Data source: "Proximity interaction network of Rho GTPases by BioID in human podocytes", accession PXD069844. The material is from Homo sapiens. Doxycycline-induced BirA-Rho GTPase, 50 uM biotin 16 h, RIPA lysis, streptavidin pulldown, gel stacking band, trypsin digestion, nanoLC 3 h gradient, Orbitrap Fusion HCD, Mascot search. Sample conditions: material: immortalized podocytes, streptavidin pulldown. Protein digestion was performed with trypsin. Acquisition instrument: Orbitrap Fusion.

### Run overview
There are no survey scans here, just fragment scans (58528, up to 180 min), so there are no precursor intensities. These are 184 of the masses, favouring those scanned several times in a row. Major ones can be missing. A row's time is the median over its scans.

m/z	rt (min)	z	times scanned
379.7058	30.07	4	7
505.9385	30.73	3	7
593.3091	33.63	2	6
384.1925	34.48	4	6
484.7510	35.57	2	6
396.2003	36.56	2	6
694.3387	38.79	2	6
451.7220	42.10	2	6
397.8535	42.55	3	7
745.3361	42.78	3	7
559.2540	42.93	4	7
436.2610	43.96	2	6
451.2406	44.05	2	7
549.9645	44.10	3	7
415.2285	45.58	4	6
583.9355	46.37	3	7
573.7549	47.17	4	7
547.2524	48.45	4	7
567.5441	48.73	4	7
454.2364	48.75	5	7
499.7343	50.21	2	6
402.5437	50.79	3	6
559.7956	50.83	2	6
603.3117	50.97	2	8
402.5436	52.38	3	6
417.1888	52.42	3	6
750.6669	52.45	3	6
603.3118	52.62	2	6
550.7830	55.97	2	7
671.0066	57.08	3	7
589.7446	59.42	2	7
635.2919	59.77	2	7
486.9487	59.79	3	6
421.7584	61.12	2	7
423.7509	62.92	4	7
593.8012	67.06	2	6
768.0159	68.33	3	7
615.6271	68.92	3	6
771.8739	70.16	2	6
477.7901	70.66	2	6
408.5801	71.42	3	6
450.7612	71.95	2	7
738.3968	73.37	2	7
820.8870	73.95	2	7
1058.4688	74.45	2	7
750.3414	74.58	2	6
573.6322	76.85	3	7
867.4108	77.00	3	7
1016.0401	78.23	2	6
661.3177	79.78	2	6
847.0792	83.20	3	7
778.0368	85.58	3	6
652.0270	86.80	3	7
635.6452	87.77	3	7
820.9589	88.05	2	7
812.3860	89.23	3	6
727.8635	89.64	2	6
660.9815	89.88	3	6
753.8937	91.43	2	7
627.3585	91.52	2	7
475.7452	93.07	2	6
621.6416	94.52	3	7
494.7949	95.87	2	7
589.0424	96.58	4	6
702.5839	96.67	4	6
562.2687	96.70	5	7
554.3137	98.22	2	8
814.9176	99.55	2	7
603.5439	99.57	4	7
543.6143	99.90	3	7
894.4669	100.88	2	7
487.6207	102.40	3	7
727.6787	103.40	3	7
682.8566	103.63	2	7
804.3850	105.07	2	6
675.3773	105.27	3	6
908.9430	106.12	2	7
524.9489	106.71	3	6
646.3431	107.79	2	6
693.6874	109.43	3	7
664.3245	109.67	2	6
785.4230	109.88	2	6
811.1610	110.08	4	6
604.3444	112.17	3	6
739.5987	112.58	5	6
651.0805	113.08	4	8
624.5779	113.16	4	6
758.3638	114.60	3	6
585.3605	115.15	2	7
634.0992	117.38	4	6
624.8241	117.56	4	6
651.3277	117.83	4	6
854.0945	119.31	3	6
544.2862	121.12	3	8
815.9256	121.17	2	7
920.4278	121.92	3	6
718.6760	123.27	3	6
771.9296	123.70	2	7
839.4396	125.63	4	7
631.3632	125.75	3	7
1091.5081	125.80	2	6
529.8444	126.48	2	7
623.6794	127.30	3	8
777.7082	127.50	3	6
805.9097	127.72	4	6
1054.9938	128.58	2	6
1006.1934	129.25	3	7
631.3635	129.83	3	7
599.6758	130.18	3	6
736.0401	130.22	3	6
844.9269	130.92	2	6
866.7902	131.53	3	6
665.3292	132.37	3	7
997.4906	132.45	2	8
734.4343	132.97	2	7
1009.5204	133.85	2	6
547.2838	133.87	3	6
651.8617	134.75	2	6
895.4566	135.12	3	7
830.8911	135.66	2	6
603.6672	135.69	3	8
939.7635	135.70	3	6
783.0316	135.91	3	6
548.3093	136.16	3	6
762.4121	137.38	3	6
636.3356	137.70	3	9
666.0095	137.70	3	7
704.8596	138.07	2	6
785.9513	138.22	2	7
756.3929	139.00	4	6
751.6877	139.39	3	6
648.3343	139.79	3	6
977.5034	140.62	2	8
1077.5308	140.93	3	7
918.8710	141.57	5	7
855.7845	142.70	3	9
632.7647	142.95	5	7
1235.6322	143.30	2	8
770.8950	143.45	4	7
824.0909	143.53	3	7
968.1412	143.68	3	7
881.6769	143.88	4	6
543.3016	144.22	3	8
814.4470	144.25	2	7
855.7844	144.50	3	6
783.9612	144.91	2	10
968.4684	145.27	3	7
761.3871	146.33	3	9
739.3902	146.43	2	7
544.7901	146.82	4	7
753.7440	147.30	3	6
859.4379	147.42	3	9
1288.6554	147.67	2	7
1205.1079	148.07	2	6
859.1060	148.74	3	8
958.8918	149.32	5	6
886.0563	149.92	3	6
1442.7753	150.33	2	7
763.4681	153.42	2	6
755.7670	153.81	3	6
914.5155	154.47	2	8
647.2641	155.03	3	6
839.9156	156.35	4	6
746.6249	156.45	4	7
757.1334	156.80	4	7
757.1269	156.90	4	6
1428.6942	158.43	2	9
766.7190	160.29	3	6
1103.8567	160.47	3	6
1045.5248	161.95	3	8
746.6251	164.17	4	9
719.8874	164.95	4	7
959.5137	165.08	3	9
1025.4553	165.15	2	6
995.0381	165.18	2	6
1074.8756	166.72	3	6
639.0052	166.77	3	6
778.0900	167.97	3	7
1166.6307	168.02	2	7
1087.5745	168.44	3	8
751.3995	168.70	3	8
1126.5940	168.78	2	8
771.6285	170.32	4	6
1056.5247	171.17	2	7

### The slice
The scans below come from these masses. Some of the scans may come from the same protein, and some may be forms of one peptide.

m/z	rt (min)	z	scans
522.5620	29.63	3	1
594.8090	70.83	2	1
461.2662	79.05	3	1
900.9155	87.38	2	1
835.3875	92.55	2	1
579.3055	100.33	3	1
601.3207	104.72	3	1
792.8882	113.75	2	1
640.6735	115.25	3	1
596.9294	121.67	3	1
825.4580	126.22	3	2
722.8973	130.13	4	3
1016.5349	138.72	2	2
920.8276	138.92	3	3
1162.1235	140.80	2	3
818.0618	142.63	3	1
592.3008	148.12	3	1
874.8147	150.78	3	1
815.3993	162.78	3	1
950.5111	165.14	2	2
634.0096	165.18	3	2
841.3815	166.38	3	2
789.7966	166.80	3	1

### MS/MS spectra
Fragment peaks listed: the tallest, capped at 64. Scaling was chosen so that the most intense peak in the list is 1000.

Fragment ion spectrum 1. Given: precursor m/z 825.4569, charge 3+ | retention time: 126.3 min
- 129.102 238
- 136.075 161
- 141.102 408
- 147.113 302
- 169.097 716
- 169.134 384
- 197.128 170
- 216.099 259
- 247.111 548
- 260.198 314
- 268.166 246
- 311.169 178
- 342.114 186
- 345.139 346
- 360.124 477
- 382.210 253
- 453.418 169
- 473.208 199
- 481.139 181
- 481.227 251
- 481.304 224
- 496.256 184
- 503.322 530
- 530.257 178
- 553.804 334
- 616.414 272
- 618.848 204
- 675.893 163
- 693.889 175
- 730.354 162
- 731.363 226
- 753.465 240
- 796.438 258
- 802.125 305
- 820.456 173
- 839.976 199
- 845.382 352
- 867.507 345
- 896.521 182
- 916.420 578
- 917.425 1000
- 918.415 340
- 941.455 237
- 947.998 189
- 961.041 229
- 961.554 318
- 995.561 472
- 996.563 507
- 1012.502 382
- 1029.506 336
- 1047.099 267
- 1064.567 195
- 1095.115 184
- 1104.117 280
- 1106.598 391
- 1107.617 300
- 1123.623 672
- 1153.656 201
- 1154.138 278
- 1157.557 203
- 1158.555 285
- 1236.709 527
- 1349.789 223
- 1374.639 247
Interpreted peaks:
147.113 y1 +K
260.198 y2 +I
503.322 y5 +GSV
616.414 y6 +I
753.465 y7 +H
867.507 y8 +N
995.561 y9 +Q
1123.623 y10 +Q
1236.709 y11 +I
618.848 y11^2
1349.789 y12 +L
839.976 y15^2 +TDL
896.521 y16^2 +L
961.041 y17^2 +E
996.563 y18^2 +A
1047.099 y19^2 +T
1104.117 y20^2 +N
1153.656 y21^2 +V
169.097 b2 +AP
268.166 b3 +V
382.210 b4 +N
1012.502 b10
129.102 y1-18
1106.598 y10-17
553.804 y10-17^2
1095.115 y20-18^2
141.102 a2
169.134 internal PV-28
197.128 internal PV
216.099 internal NT
Match: APVNTAELTDLLIQQNHIGSVIK (99%)
Source protein: BRCA2 and CDKN1A-interacting protein (BCCIP, Q9P287)

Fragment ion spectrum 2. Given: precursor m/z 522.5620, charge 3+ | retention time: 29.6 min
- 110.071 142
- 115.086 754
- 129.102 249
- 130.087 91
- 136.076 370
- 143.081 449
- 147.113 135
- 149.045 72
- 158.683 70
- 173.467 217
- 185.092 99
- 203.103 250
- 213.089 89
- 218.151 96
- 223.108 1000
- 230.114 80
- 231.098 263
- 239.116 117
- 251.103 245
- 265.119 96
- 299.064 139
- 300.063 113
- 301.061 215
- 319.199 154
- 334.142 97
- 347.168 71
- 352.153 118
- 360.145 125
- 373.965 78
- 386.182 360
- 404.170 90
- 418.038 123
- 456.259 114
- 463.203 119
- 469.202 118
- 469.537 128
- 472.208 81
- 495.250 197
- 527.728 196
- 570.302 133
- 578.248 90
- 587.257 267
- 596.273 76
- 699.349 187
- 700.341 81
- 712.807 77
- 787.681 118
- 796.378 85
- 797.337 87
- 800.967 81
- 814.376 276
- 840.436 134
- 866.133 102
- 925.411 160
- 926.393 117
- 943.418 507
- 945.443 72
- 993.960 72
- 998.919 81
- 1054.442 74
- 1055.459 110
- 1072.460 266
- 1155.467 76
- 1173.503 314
Interpreted peaks:
147.113 y1 +K
218.151 y2 +A
319.199 y3 +T
456.259 y4 +H
570.302 y5 +N
699.349 y6 +E
814.376 y7 +D
943.418 y8 +E
472.208 y8^2
1072.460 y9 +E
1173.503 y10 +T
587.257 y10^2
143.081 b2 +AA
230.114 b3 +S
129.102 y1-18
130.087 y1-17
797.337 y7-17
925.411 y8-18
926.393 y8-17
463.203 y8-18^2
1054.442 y9-18
527.728 y9-18^2
578.248 y10-18^2
115.086 a2
203.103 internal TE-28
213.089 internal TE-18
223.108 internal SY-28
231.098 internal TE
239.116 internal HT
251.103 internal SY
265.119 internal YT
334.142 internal SYT-18
352.153 internal SYT
360.145 internal TEE
110.071 imm(H)
136.076 imm(Y)
Match: AASYTEEDENHTAK (99%)
Source protein: Desmoglein-2 (DSG2, Q14126)

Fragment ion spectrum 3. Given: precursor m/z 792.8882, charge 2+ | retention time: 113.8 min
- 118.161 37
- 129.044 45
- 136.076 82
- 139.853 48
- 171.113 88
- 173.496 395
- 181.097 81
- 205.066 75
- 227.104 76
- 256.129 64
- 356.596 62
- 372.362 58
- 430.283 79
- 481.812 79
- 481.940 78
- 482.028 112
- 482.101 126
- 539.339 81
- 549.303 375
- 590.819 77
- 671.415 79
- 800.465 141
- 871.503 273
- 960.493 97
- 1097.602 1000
Interpreted peaks:
430.283 y4
671.415 y6 +LQ
800.465 y7 +E
871.503 y8 +A
1097.602 y10 +PE
549.303 y10^2
590.819 y11-18^2
205.066 a2
227.104 internal PE
256.129 internal GPT
Match: C(+58.01)AGPTPEAELQALAR (90%)
Source protein: Ribosome biogenesis regulatory protein homolog (RRS1, Q15050)

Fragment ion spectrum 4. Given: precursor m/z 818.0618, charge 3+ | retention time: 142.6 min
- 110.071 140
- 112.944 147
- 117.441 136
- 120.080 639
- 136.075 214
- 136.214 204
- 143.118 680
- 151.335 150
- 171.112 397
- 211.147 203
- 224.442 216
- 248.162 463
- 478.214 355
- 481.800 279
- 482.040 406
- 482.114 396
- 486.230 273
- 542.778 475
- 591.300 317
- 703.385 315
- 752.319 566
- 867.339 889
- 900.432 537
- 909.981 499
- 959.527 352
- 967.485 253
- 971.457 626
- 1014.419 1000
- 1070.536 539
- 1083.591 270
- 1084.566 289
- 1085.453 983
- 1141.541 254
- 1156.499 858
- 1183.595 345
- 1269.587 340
Interpreted peaks:
248.162 y2 +TK
478.214 y4 +DD
591.300 y5 +I
752.319 y6 +C(+58.01)
867.339 y7 +D
1014.419 y8 +F
1085.453 y9 +A
1156.499 y10 +A
1269.587 y11 +L
1141.541 y20^2
171.112 b2 +VA
971.457 b9
486.230 b9^2
1070.536 b10 +V
1183.595 b11 +L
143.118 a2
110.071 imm(H)
120.080 imm(F)
136.075 imm(Y)
Match: VAN(+0.98)GQYSHLVLLAAFDC(+58.01)IDDTK (90%)
Source protein: Pumilio homolog 3 (PUM3, Q15397)

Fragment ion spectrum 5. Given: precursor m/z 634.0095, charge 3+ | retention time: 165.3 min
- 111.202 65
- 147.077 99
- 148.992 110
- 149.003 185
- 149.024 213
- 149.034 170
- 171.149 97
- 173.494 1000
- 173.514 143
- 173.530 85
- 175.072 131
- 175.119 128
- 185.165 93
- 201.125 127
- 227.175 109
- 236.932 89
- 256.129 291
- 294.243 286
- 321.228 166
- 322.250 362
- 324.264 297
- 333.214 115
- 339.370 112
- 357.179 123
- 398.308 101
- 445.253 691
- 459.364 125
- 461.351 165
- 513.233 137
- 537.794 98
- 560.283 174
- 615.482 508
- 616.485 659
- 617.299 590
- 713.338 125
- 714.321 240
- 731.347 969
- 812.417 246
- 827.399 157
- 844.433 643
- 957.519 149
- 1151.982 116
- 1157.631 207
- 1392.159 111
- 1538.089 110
Interpreted peaks:
175.119 y1 +R
445.253 y5
560.283 y6 +D
617.299 y7 +G
731.347 y8 +N
844.433 y9 +L
957.519 y10 +L
1157.631 y12 +SL
175.072 b2 +SS
713.338 y8-18
714.321 y8-17
827.399 y9-17
256.129 b3-18
513.233 b6-18
812.417 b9-18
147.077 a2
201.125 internal IS
227.175 internal LL
357.179 internal VAAD
Match: SSVAADVISLLLNGDGGVGR (90%)
Source protein: Thrombomodulin (THBD, P07204)

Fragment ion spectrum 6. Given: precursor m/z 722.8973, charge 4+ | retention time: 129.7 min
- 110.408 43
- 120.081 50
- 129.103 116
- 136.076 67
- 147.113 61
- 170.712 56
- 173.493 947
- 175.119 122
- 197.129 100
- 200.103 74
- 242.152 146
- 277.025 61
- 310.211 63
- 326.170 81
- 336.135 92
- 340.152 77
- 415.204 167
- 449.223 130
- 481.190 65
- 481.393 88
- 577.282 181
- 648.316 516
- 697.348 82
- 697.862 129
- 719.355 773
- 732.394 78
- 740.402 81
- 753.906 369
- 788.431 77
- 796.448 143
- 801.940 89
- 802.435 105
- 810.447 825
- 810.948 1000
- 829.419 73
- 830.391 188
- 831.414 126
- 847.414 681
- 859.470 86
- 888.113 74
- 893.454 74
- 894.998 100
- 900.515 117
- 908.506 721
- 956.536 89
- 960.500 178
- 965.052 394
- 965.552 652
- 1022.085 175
Interpreted peaks:
175.119 y1 +R
336.135 y2 +C(+58.01)
449.223 y3 +L
577.282 y4 +Q
648.316 y5 +A
719.355 y6 +A
847.414 y7 +Q
960.500 y8 +I
753.906 b14^2
810.447 b15^2 +L
908.506 b17^2 +PV
965.052 b18^2 +L
830.391 y7-17
801.940 b15-17^2
956.536 b18-17^2
197.129 internal PV
200.103 internal QA
242.152 internal LQ
802.435 b15-17^2 isotope
810.948 b15^2 isotope
965.552 b18^2 isotope
Match: KISASLQSQSPEHLLPVLIQAAQLC(+58.01)R (90%)
Source protein: Signal recognition particle subunit SRP72 (SRP72, O76094)

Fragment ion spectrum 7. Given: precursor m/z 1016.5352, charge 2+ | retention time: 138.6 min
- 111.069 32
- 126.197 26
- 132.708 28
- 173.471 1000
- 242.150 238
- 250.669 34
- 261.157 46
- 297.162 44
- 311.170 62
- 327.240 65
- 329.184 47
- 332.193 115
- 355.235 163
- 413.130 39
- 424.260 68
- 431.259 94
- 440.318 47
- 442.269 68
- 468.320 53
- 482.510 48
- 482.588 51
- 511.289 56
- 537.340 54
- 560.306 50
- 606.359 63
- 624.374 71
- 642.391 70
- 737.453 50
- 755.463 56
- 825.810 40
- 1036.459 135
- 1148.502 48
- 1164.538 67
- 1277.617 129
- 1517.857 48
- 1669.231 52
Interpreted peaks:
261.157 y2 +NK
332.193 y3 +A
431.259 y4 +V
560.306 y5 +E
1036.459 y9
1164.538 y10 +Q
1277.617 y11 +L
242.150 b3 +GAI
355.235 b4 +I
468.320 b5 +L
642.391 b7 +SS
755.463 b8 +L
537.340 b6-18
624.374 b7-18
737.453 b8-18
327.240 a4
311.170 internal LQS-18
329.184 internal LQS
442.269 internal SLLQ
Match: GAIILSSLLQSC(+58.01)DLEVANK (99%)
Source protein: Pumilio homolog 3 (PUM3, Q15397)

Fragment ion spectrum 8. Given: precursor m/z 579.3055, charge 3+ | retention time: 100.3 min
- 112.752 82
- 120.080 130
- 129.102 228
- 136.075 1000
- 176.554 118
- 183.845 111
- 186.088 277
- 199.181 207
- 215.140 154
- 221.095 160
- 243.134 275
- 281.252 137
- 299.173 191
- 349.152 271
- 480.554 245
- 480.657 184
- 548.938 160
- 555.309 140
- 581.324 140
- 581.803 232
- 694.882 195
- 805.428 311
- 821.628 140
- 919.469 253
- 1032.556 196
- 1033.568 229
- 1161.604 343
Interpreted peaks:
581.324 y5
805.428 y7 +SH
919.469 y8 +N
1032.556 y9 +I
1161.604 y10 +E
221.095 b2 +YG
349.152 b3 +Q
129.102 y1-18
186.088 internal GQ
215.140 internal IE-28
243.134 internal IE
299.173 internal GQL
120.080 imm(F)
136.075 imm(Y)
1033.568 y9 isotope
Match: YGQLIEINSHSLFSK (99%)
Source protein: Pachytene checkpoint protein 2 homolog (TRIP13, Q15645)

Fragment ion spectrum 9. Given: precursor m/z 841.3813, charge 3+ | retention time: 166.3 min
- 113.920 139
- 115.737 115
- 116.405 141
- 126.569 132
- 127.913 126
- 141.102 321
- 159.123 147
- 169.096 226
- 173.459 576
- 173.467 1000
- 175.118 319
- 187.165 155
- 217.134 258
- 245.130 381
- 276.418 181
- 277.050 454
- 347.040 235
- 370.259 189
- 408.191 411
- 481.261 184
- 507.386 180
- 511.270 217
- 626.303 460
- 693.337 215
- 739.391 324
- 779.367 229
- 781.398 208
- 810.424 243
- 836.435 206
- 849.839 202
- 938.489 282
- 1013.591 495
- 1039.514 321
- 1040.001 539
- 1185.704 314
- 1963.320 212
Interpreted peaks:
175.118 y1 +R
511.270 y4 +AQH
626.303 y5 +D
739.391 y6 +L
810.424 y7 +A
938.489 y8 +Q
779.367 y13^2
1039.514 y17^2
277.050 b2 +C(+58.01)D
408.191 internal PFY
Match: C(+58.01)DPAPFYLFDEIDQALDAQHR (90%)
Source protein: Structural maintenance of chromosomes protein 3 (SMC3, Q9UQE7)

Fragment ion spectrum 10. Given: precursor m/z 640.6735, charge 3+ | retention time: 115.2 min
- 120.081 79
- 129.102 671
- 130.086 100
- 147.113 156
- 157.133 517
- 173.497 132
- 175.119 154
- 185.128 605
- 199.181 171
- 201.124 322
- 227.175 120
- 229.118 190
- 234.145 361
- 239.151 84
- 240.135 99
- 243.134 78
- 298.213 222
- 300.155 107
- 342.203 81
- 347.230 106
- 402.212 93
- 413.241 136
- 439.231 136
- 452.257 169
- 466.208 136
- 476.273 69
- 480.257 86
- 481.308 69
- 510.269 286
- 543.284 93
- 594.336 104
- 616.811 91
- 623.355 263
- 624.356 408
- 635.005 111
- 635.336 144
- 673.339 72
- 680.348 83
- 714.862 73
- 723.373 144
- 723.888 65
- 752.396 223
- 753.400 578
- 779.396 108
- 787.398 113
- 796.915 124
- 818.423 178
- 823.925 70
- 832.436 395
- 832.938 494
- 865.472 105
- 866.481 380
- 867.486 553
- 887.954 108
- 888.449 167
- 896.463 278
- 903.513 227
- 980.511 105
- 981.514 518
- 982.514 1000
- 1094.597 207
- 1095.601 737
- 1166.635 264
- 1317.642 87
Interpreted peaks:
147.113 y1 +K
234.145 y2 +S
347.230 y3 +L
476.273 y4 +E
594.336 y10^2
723.373 y12^2 +EE
796.915 y13^2 +F
832.436 y14^2 +A
896.463 y15^2 +Q
673.339 b11^2
787.398 b13^2 +VE
129.102 y1-18
130.086 y1-17
714.862 y12-17^2
823.925 y14-17^2
887.954 y15-17^2
239.151 b2-18
240.135 b2-17
120.081 b2-18^2
635.005 precursor-17^3
635.336 precursor-17^3 isotope
832.938 y14^2 isotope
888.449 y15-17^2 isotope
Match: KQAFEELRDDLVELSK (99%)
Source protein: Pumilio homolog 3 (PUM3, Q15397)
Likely co-fragmented peptide: LALDIEIATYR [z=2] - y1 175.119, b2 185.128, b3 298.213, b4 413.241, y3 439.231, y4 510.269, y5 623.355, y6 752.396, y8 980.511

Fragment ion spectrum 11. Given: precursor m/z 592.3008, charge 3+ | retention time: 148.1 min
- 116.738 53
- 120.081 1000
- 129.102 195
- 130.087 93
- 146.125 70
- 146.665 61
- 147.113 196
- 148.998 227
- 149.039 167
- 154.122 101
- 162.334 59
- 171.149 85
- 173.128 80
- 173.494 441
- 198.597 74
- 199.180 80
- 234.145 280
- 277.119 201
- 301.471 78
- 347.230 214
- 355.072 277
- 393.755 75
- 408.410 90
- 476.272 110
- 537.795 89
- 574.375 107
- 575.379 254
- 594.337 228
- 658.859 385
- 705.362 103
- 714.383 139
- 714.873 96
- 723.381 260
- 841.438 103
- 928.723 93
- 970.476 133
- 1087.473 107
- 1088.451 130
Relative to scan 10, the neutral mass is about 145.12 Da lighter. Recurring here: scan 10's y1, y2, y3, y4, y10^2 and y12^2.
Interpreted peaks:
147.113 y1 +K
234.145 y2 +S
347.230 y3 +L
476.272 y4 +E
537.795 y9^2
594.337 y10^2 +L
658.859 y11^2 +E
723.381 y12^2 +E
1087.473 b9
129.102 y1-18
130.087 y1-17
714.873 y12-17^2
277.119 internal FE
120.081 imm(F)
Match: (-17.03)-QAFEELRDDLVELSK (99%)
Source protein: Pumilio homolog 3 (PUM3, Q15397)

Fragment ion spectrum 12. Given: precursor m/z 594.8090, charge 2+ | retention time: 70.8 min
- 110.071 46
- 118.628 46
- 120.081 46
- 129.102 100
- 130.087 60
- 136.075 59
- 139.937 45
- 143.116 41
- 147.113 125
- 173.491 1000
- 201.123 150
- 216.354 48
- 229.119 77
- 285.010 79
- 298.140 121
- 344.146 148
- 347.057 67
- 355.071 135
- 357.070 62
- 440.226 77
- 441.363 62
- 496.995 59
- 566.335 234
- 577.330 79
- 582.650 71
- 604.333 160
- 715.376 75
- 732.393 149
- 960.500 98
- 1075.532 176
Interpreted peaks:
147.113 y1 +K
960.500 y8
1075.532 y9 +D
229.119 b2 +ID
344.146 b3 +D
129.102 y1-18
130.087 y1-17
201.123 a2
Match: IDDAELKQEK (85%)
Source protein: Pro-FMRFamide-related neuropeptide VF (NPVF, Q9HCQ7)

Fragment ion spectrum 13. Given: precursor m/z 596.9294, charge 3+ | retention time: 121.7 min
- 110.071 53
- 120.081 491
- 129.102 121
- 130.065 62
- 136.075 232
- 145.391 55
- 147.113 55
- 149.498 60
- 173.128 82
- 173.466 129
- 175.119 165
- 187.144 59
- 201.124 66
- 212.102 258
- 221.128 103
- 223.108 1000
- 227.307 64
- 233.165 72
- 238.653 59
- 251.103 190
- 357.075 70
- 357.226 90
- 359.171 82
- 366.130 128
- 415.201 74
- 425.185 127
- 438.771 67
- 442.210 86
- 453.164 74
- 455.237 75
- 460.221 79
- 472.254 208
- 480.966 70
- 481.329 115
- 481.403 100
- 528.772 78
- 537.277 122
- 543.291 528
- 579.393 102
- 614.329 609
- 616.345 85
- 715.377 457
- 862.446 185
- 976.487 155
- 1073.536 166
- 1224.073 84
Interpreted peaks: no assignments
Match: unassigned

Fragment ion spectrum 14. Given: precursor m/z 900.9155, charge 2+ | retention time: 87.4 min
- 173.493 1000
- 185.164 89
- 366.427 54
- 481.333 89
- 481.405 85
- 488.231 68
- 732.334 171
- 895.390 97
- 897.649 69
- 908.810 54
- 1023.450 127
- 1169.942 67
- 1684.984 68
Interpreted peaks:
732.334 y6
895.390 y7 +Y
1023.450 y8 +Q
185.164 a2
Match: VIQC(+58.01)YIQYGNEEQR (60%)
Source protein: Pumilio homolog 3 (PUM3, Q15397), if the peptide is right

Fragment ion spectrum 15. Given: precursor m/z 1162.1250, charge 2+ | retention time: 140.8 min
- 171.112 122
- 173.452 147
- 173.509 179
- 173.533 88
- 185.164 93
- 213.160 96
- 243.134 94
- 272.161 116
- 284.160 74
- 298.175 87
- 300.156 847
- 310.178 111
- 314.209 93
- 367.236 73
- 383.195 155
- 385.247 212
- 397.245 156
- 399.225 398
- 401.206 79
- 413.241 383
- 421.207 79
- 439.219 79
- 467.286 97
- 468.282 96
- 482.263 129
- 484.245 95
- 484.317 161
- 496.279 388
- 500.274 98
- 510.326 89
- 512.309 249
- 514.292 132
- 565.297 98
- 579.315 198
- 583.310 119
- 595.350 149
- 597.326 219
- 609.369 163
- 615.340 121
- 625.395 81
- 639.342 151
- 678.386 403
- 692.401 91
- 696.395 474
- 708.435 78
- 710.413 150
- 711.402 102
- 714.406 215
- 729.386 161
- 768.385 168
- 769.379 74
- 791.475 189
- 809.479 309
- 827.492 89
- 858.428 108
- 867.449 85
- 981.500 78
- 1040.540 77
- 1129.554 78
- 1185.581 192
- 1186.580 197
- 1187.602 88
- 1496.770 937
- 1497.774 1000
Interpreted peaks:
310.178 y2 +YK
439.219 y3 +E
639.342 y5 +TV
768.385 y6 +E
867.449 y7 +V
981.500 y8 +N
1185.581 y10 +GF
1496.770 y13 +PTI
171.112 b2 +LG
300.156 b3 +E
413.241 b4 +I
512.309 b5 +V
714.406 b7 +TT
827.492 b8 +I
421.207 y3-18
595.350 b6-18
696.395 b7-18
809.479 b8-18
272.161 a3
385.247 a4
484.317 a5
185.164 internal IV-28
213.160 internal IV
243.134 internal EI
314.209 internal IVT
399.225 internal GEIV
1186.580 y10 isotope
1497.774 y13 isotope
Match: LGEIVTTIPTIGFNVETVEYK (99%)
Source protein: ADP-ribosylation factor 1 (ARF1, P84077) (or a close relative)

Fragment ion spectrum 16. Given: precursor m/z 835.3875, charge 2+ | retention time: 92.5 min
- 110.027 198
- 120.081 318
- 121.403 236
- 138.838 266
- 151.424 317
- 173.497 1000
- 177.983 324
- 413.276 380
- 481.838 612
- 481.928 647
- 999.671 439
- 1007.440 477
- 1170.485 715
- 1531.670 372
Interpreted peaks:
1007.440 y8
1170.485 y9 +Y
Match: ALLAMYTNQAEQC(+58.01)R (60%)
Source protein: Signal recognition particle subunit SRP72 (SRP72, O76094), if the peptide is right

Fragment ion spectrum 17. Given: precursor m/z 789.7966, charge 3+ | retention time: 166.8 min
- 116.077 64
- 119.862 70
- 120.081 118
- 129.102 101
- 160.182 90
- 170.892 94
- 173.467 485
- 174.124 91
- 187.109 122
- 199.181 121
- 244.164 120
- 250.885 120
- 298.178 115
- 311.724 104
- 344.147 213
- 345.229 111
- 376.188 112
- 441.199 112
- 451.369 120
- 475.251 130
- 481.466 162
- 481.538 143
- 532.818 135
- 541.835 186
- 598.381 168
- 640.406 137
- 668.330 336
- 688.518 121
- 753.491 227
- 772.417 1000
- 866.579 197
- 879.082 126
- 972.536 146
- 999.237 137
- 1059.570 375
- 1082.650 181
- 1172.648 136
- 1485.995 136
Interpreted peaks:
376.188 y3 +NDK
475.251 y4 +V
772.417 y7 +PSI
972.536 y9 +SL
1059.570 y10 +S
1172.648 y11 +I
640.406 b5
753.491 b6 +I
866.579 b7 +I
1082.650 b9 +SE
541.835 b9^2
129.102 y1-18
532.818 b9-18^2
298.178 internal SLP
Match: LVK(+58.01)QIIISEIISSLPSIVNDK (70%)
Source protein: Pumilio homolog 3 (PUM3, Q15397), if the peptide is right

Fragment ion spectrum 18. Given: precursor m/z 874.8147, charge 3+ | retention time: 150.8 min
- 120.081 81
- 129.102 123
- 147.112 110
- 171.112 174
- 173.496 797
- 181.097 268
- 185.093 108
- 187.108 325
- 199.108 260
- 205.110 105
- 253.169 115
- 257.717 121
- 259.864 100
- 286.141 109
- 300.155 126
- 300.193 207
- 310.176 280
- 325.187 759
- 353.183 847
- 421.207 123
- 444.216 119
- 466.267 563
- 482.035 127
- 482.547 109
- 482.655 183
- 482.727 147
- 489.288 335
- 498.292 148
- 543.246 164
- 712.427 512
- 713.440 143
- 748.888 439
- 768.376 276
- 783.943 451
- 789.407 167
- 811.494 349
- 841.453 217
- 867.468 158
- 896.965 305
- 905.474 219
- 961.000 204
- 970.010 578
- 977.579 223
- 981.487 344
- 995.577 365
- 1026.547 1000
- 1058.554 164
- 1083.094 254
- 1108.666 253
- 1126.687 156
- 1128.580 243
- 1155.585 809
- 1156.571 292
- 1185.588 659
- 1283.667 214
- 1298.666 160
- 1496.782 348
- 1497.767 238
Interpreted peaks:
147.112 y1 +K
310.176 y2 +Y
768.376 y6
981.487 y8 +NV
1185.588 y10 +GF
1298.666 y11 +I
1496.782 y13 +PT
748.888 y13^2
300.193 b2 +LK(+58.01)
712.427 b6
811.494 b7 +V
1126.687 b10 +TTI
129.102 y1-18
421.207 y3-18
482.727 y8-17^2
995.577 b9-18
498.292 b9-18^2
1108.666 b10-18
300.155 internal LGE
120.081 imm(F)
Match: LK(+58.01)LGEIVTTIPTIGFNVETVEYK (40%)
Source protein: ADP-ribosylation factor 1 (ARF1, P84077) (or a close relative), if the peptide is right

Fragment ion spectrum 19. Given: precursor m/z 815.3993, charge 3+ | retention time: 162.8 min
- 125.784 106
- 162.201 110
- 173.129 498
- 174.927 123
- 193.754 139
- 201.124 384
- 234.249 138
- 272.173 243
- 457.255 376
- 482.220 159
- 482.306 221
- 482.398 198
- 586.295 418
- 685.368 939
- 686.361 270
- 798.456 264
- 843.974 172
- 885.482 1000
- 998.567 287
Interpreted peaks:
272.173 y2 +PR
457.255 y4 +AN
586.295 y5 +E
685.368 y6 +V
798.456 y7 +I
885.482 y8 +S
998.567 y9 +I
201.124 b2 +SI
173.129 a2
Match: SIEWDLEDLDETISIVEANPR (90%)
Source protein: Syntaxin-6 (STX6, O43752)

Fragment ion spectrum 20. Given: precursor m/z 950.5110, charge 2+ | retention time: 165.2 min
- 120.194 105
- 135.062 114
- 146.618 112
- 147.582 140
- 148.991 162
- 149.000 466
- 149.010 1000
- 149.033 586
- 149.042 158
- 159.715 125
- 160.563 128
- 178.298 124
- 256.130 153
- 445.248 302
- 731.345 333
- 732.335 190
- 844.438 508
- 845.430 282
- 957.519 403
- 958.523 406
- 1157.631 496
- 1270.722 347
The same neutral mass as scan 5, at another charge and at about the same time. Shared peaks include scan 5's y5, y8, y9, y10 and y12.
Interpreted peaks:
445.248 y5
731.345 y8 +NGD
844.438 y9 +L
957.519 y10 +L
1157.631 y12 +SL
1270.722 y13 +I
256.130 b3-18
958.523 y10 isotope
Match: SSVAADVISLLLNGDGGVGR (90%)
Source protein: Thrombomodulin (THBD, P07204)

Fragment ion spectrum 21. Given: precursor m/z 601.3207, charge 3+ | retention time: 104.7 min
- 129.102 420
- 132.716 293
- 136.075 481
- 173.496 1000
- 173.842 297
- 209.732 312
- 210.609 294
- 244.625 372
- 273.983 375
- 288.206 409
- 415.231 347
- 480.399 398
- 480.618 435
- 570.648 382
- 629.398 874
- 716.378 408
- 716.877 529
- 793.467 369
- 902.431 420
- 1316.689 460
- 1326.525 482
Interpreted peaks:
288.206 y2 +LR
629.398 y5 +ELV
415.231 b4
Match: KGTQC(+58.01)VEQIQELVLR (60%)
Source protein: BRCA2 and CDKN1A-interacting protein (BCCIP, Q9P287), if the peptide is right

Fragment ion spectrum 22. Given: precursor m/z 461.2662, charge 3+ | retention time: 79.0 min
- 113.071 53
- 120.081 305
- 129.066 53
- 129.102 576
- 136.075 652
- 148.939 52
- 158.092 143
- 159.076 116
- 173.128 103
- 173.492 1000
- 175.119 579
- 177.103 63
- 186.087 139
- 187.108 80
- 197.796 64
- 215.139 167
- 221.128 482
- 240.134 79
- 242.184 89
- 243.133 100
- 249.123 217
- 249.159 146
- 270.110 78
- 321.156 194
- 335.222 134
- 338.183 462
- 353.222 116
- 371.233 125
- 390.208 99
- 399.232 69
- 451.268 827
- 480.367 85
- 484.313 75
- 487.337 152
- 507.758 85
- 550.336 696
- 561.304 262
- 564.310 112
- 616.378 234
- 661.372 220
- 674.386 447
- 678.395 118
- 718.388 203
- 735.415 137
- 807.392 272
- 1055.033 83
Interpreted peaks:
175.119 y1 +R
338.183 y2 +Y
451.268 y3 +L
550.336 y4 +V
678.395 y5 +Q
735.415 y6 +G
242.184 b2 +LK
371.233 b3 +E
484.313 b4 +L
158.092 y1-17
321.156 y2-17
661.372 y5-17
718.388 y6-17
353.222 b3-18
186.087 internal GQ
215.139 internal EL-28
243.133 internal EL
136.075 imm(Y)
Match: LKELYGQVLYR (99%)
Source protein: Signal recognition particle subunit SRP72 (SRP72, O76094)

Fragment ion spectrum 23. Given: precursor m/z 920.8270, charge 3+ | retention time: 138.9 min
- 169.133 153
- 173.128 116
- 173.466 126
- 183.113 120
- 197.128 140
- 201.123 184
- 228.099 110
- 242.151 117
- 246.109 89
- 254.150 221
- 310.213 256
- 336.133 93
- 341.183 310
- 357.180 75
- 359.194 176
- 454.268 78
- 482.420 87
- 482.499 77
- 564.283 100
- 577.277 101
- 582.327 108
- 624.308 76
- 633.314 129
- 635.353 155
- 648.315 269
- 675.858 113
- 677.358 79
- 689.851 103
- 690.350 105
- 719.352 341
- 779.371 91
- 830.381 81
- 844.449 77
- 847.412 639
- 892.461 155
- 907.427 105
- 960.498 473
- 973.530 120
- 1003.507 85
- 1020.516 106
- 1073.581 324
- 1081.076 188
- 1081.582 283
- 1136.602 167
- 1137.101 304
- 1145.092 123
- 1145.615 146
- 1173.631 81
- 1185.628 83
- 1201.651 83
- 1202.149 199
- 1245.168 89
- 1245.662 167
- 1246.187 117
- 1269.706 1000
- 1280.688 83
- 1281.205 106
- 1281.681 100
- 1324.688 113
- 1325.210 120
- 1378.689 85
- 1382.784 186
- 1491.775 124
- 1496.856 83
Against scan 6, this peptide measures about 128.10 Da lighter. Recurring here: scan 6's y2, y4, y5, y6, y7 and y8. Shifted by that mass, divided by the ion's charge: scan 6's b14^2 to 689.851 (b13^2 here), b17^2 to 844.449 (b16^2 here).
Interpreted peaks:
336.133 y2 +C(+58.01)R
577.277 y4 +QL
648.315 y5 +A
719.352 y6 +A
847.412 y7 +Q
960.498 y8 +I
1073.581 y9 +L
1269.706 y11 +PV
635.353 y11^2
1382.784 y12 +L
973.530 y17^2
1081.076 y19^2 +SQ
1145.092 y20^2 +Q
1201.651 y21^2 +L
1245.168 y22^2 +S
1280.688 y23^2 +A
201.123 b2 +IS
359.194 b4 +AS
633.314 b12^2
1378.689 b13 +L
689.851 b13^2
1491.775 b14 +L
844.449 b16^2 +PV
830.381 y7-17
1136.602 y20-17^2
183.113 b2-18
254.150 b3-18
341.183 b4-18
454.268 b5-18
582.327 b6-18
624.308 b12-18^2
173.128 a2
169.133 internal PV-28
197.128 internal PV
228.099 internal SAS-18
242.151 internal LQ
246.109 internal SAS
310.213 internal LPV
690.350 b13^2 isotope
1081.582 y19^2 isotope
1137.101 y20-17^2 isotope
1202.149 y21^2 isotope
1245.662 y22^2 isotope
Match: ISASLQSQSPEHLLPVLIQAAQLC(+58.01)R (99%)
Source protein: Signal recognition particle subunit SRP72 (SRP72, O76094)

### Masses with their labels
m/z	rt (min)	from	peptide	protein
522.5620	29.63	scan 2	AASYTEEDENHTAK	DSG2
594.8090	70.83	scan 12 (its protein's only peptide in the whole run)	IDDAELKQEK	NPVF (rests on one peptide)
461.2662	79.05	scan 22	LKELYGQVLYR	SRP72
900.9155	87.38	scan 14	VIQC(+58.01)YIQYGNEEQR (uncertain)	PUM3, if the peptide is right
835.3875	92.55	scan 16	ALLAMYTNQAEQC(+58.01)R (uncertain)	SRP72, if the peptide is right
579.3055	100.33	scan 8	YGQLIEINSHSLFSK	TRIP13
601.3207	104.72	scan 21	KGTQC(+58.01)VEQIQELVLR (uncertain)	BCCIP, if the peptide is right
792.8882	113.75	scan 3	C(+58.01)AGPTPEAELQALAR	RRS1
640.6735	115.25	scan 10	KQAFEELRDDLVELSK	PUM3
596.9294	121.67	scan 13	no label	-
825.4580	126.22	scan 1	APVNTAELTDLLIQQNHIGSVIK	BCCIP
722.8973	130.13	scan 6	KISASLQSQSPEHLLPVLIQAAQLC(+58.01)R	SRP72
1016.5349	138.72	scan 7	GAIILSSLLQSC(+58.01)DLEVANK	PUM3
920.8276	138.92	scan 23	ISASLQSQSPEHLLPVLIQAAQLC(+58.01)R	SRP72
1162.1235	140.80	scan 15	LGEIVTTIPTIGFNVETVEYK	ARF1 (or a close relative)
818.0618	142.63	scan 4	VAN(+0.98)GQYSHLVLLAAFDC(+58.01)IDDTK	PUM3
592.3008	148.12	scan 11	(-17.03)-QAFEELRDDLVELSK	PUM3
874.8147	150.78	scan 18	LK(+58.01)LGEIVTTIPTIGFNVETVEYK (only a guess)	ARF1 (or a close relative), if the peptide is right
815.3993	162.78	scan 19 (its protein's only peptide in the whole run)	SIEWDLEDLDETISIVEANPR	STX6 (rests on one peptide)
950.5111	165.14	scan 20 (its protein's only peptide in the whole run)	SSVAADVISLLLNGDGGVGR	THBD (rests on one peptide)
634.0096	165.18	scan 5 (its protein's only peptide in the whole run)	SSVAADVISLLLNGDGGVGR	THBD (rests on one peptide)
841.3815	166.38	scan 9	C(+58.01)DPAPFYLFDEIDQALDAQHR	SMC3
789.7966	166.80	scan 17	LVK(+58.01)QIIISEIISSLPSIVNDK (uncertain)	PUM3, if the peptide is right

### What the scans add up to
- Scans 4, 7, 10 and 11: 4 peptides of Pumilio homolog 3 (PUM3, Q15397). These scans cover residues 196-211, 394-415 and 599-617 of its 648 residues. Scans 14 and 17 may belong here too.
- Scans 6, 22 and 23: 3 peptides of Signal recognition particle subunit SRP72 (SRP72, O76094). These scans cover residues 111-121 and 325-350 of its 671 residues. Scan 16 may belong here too.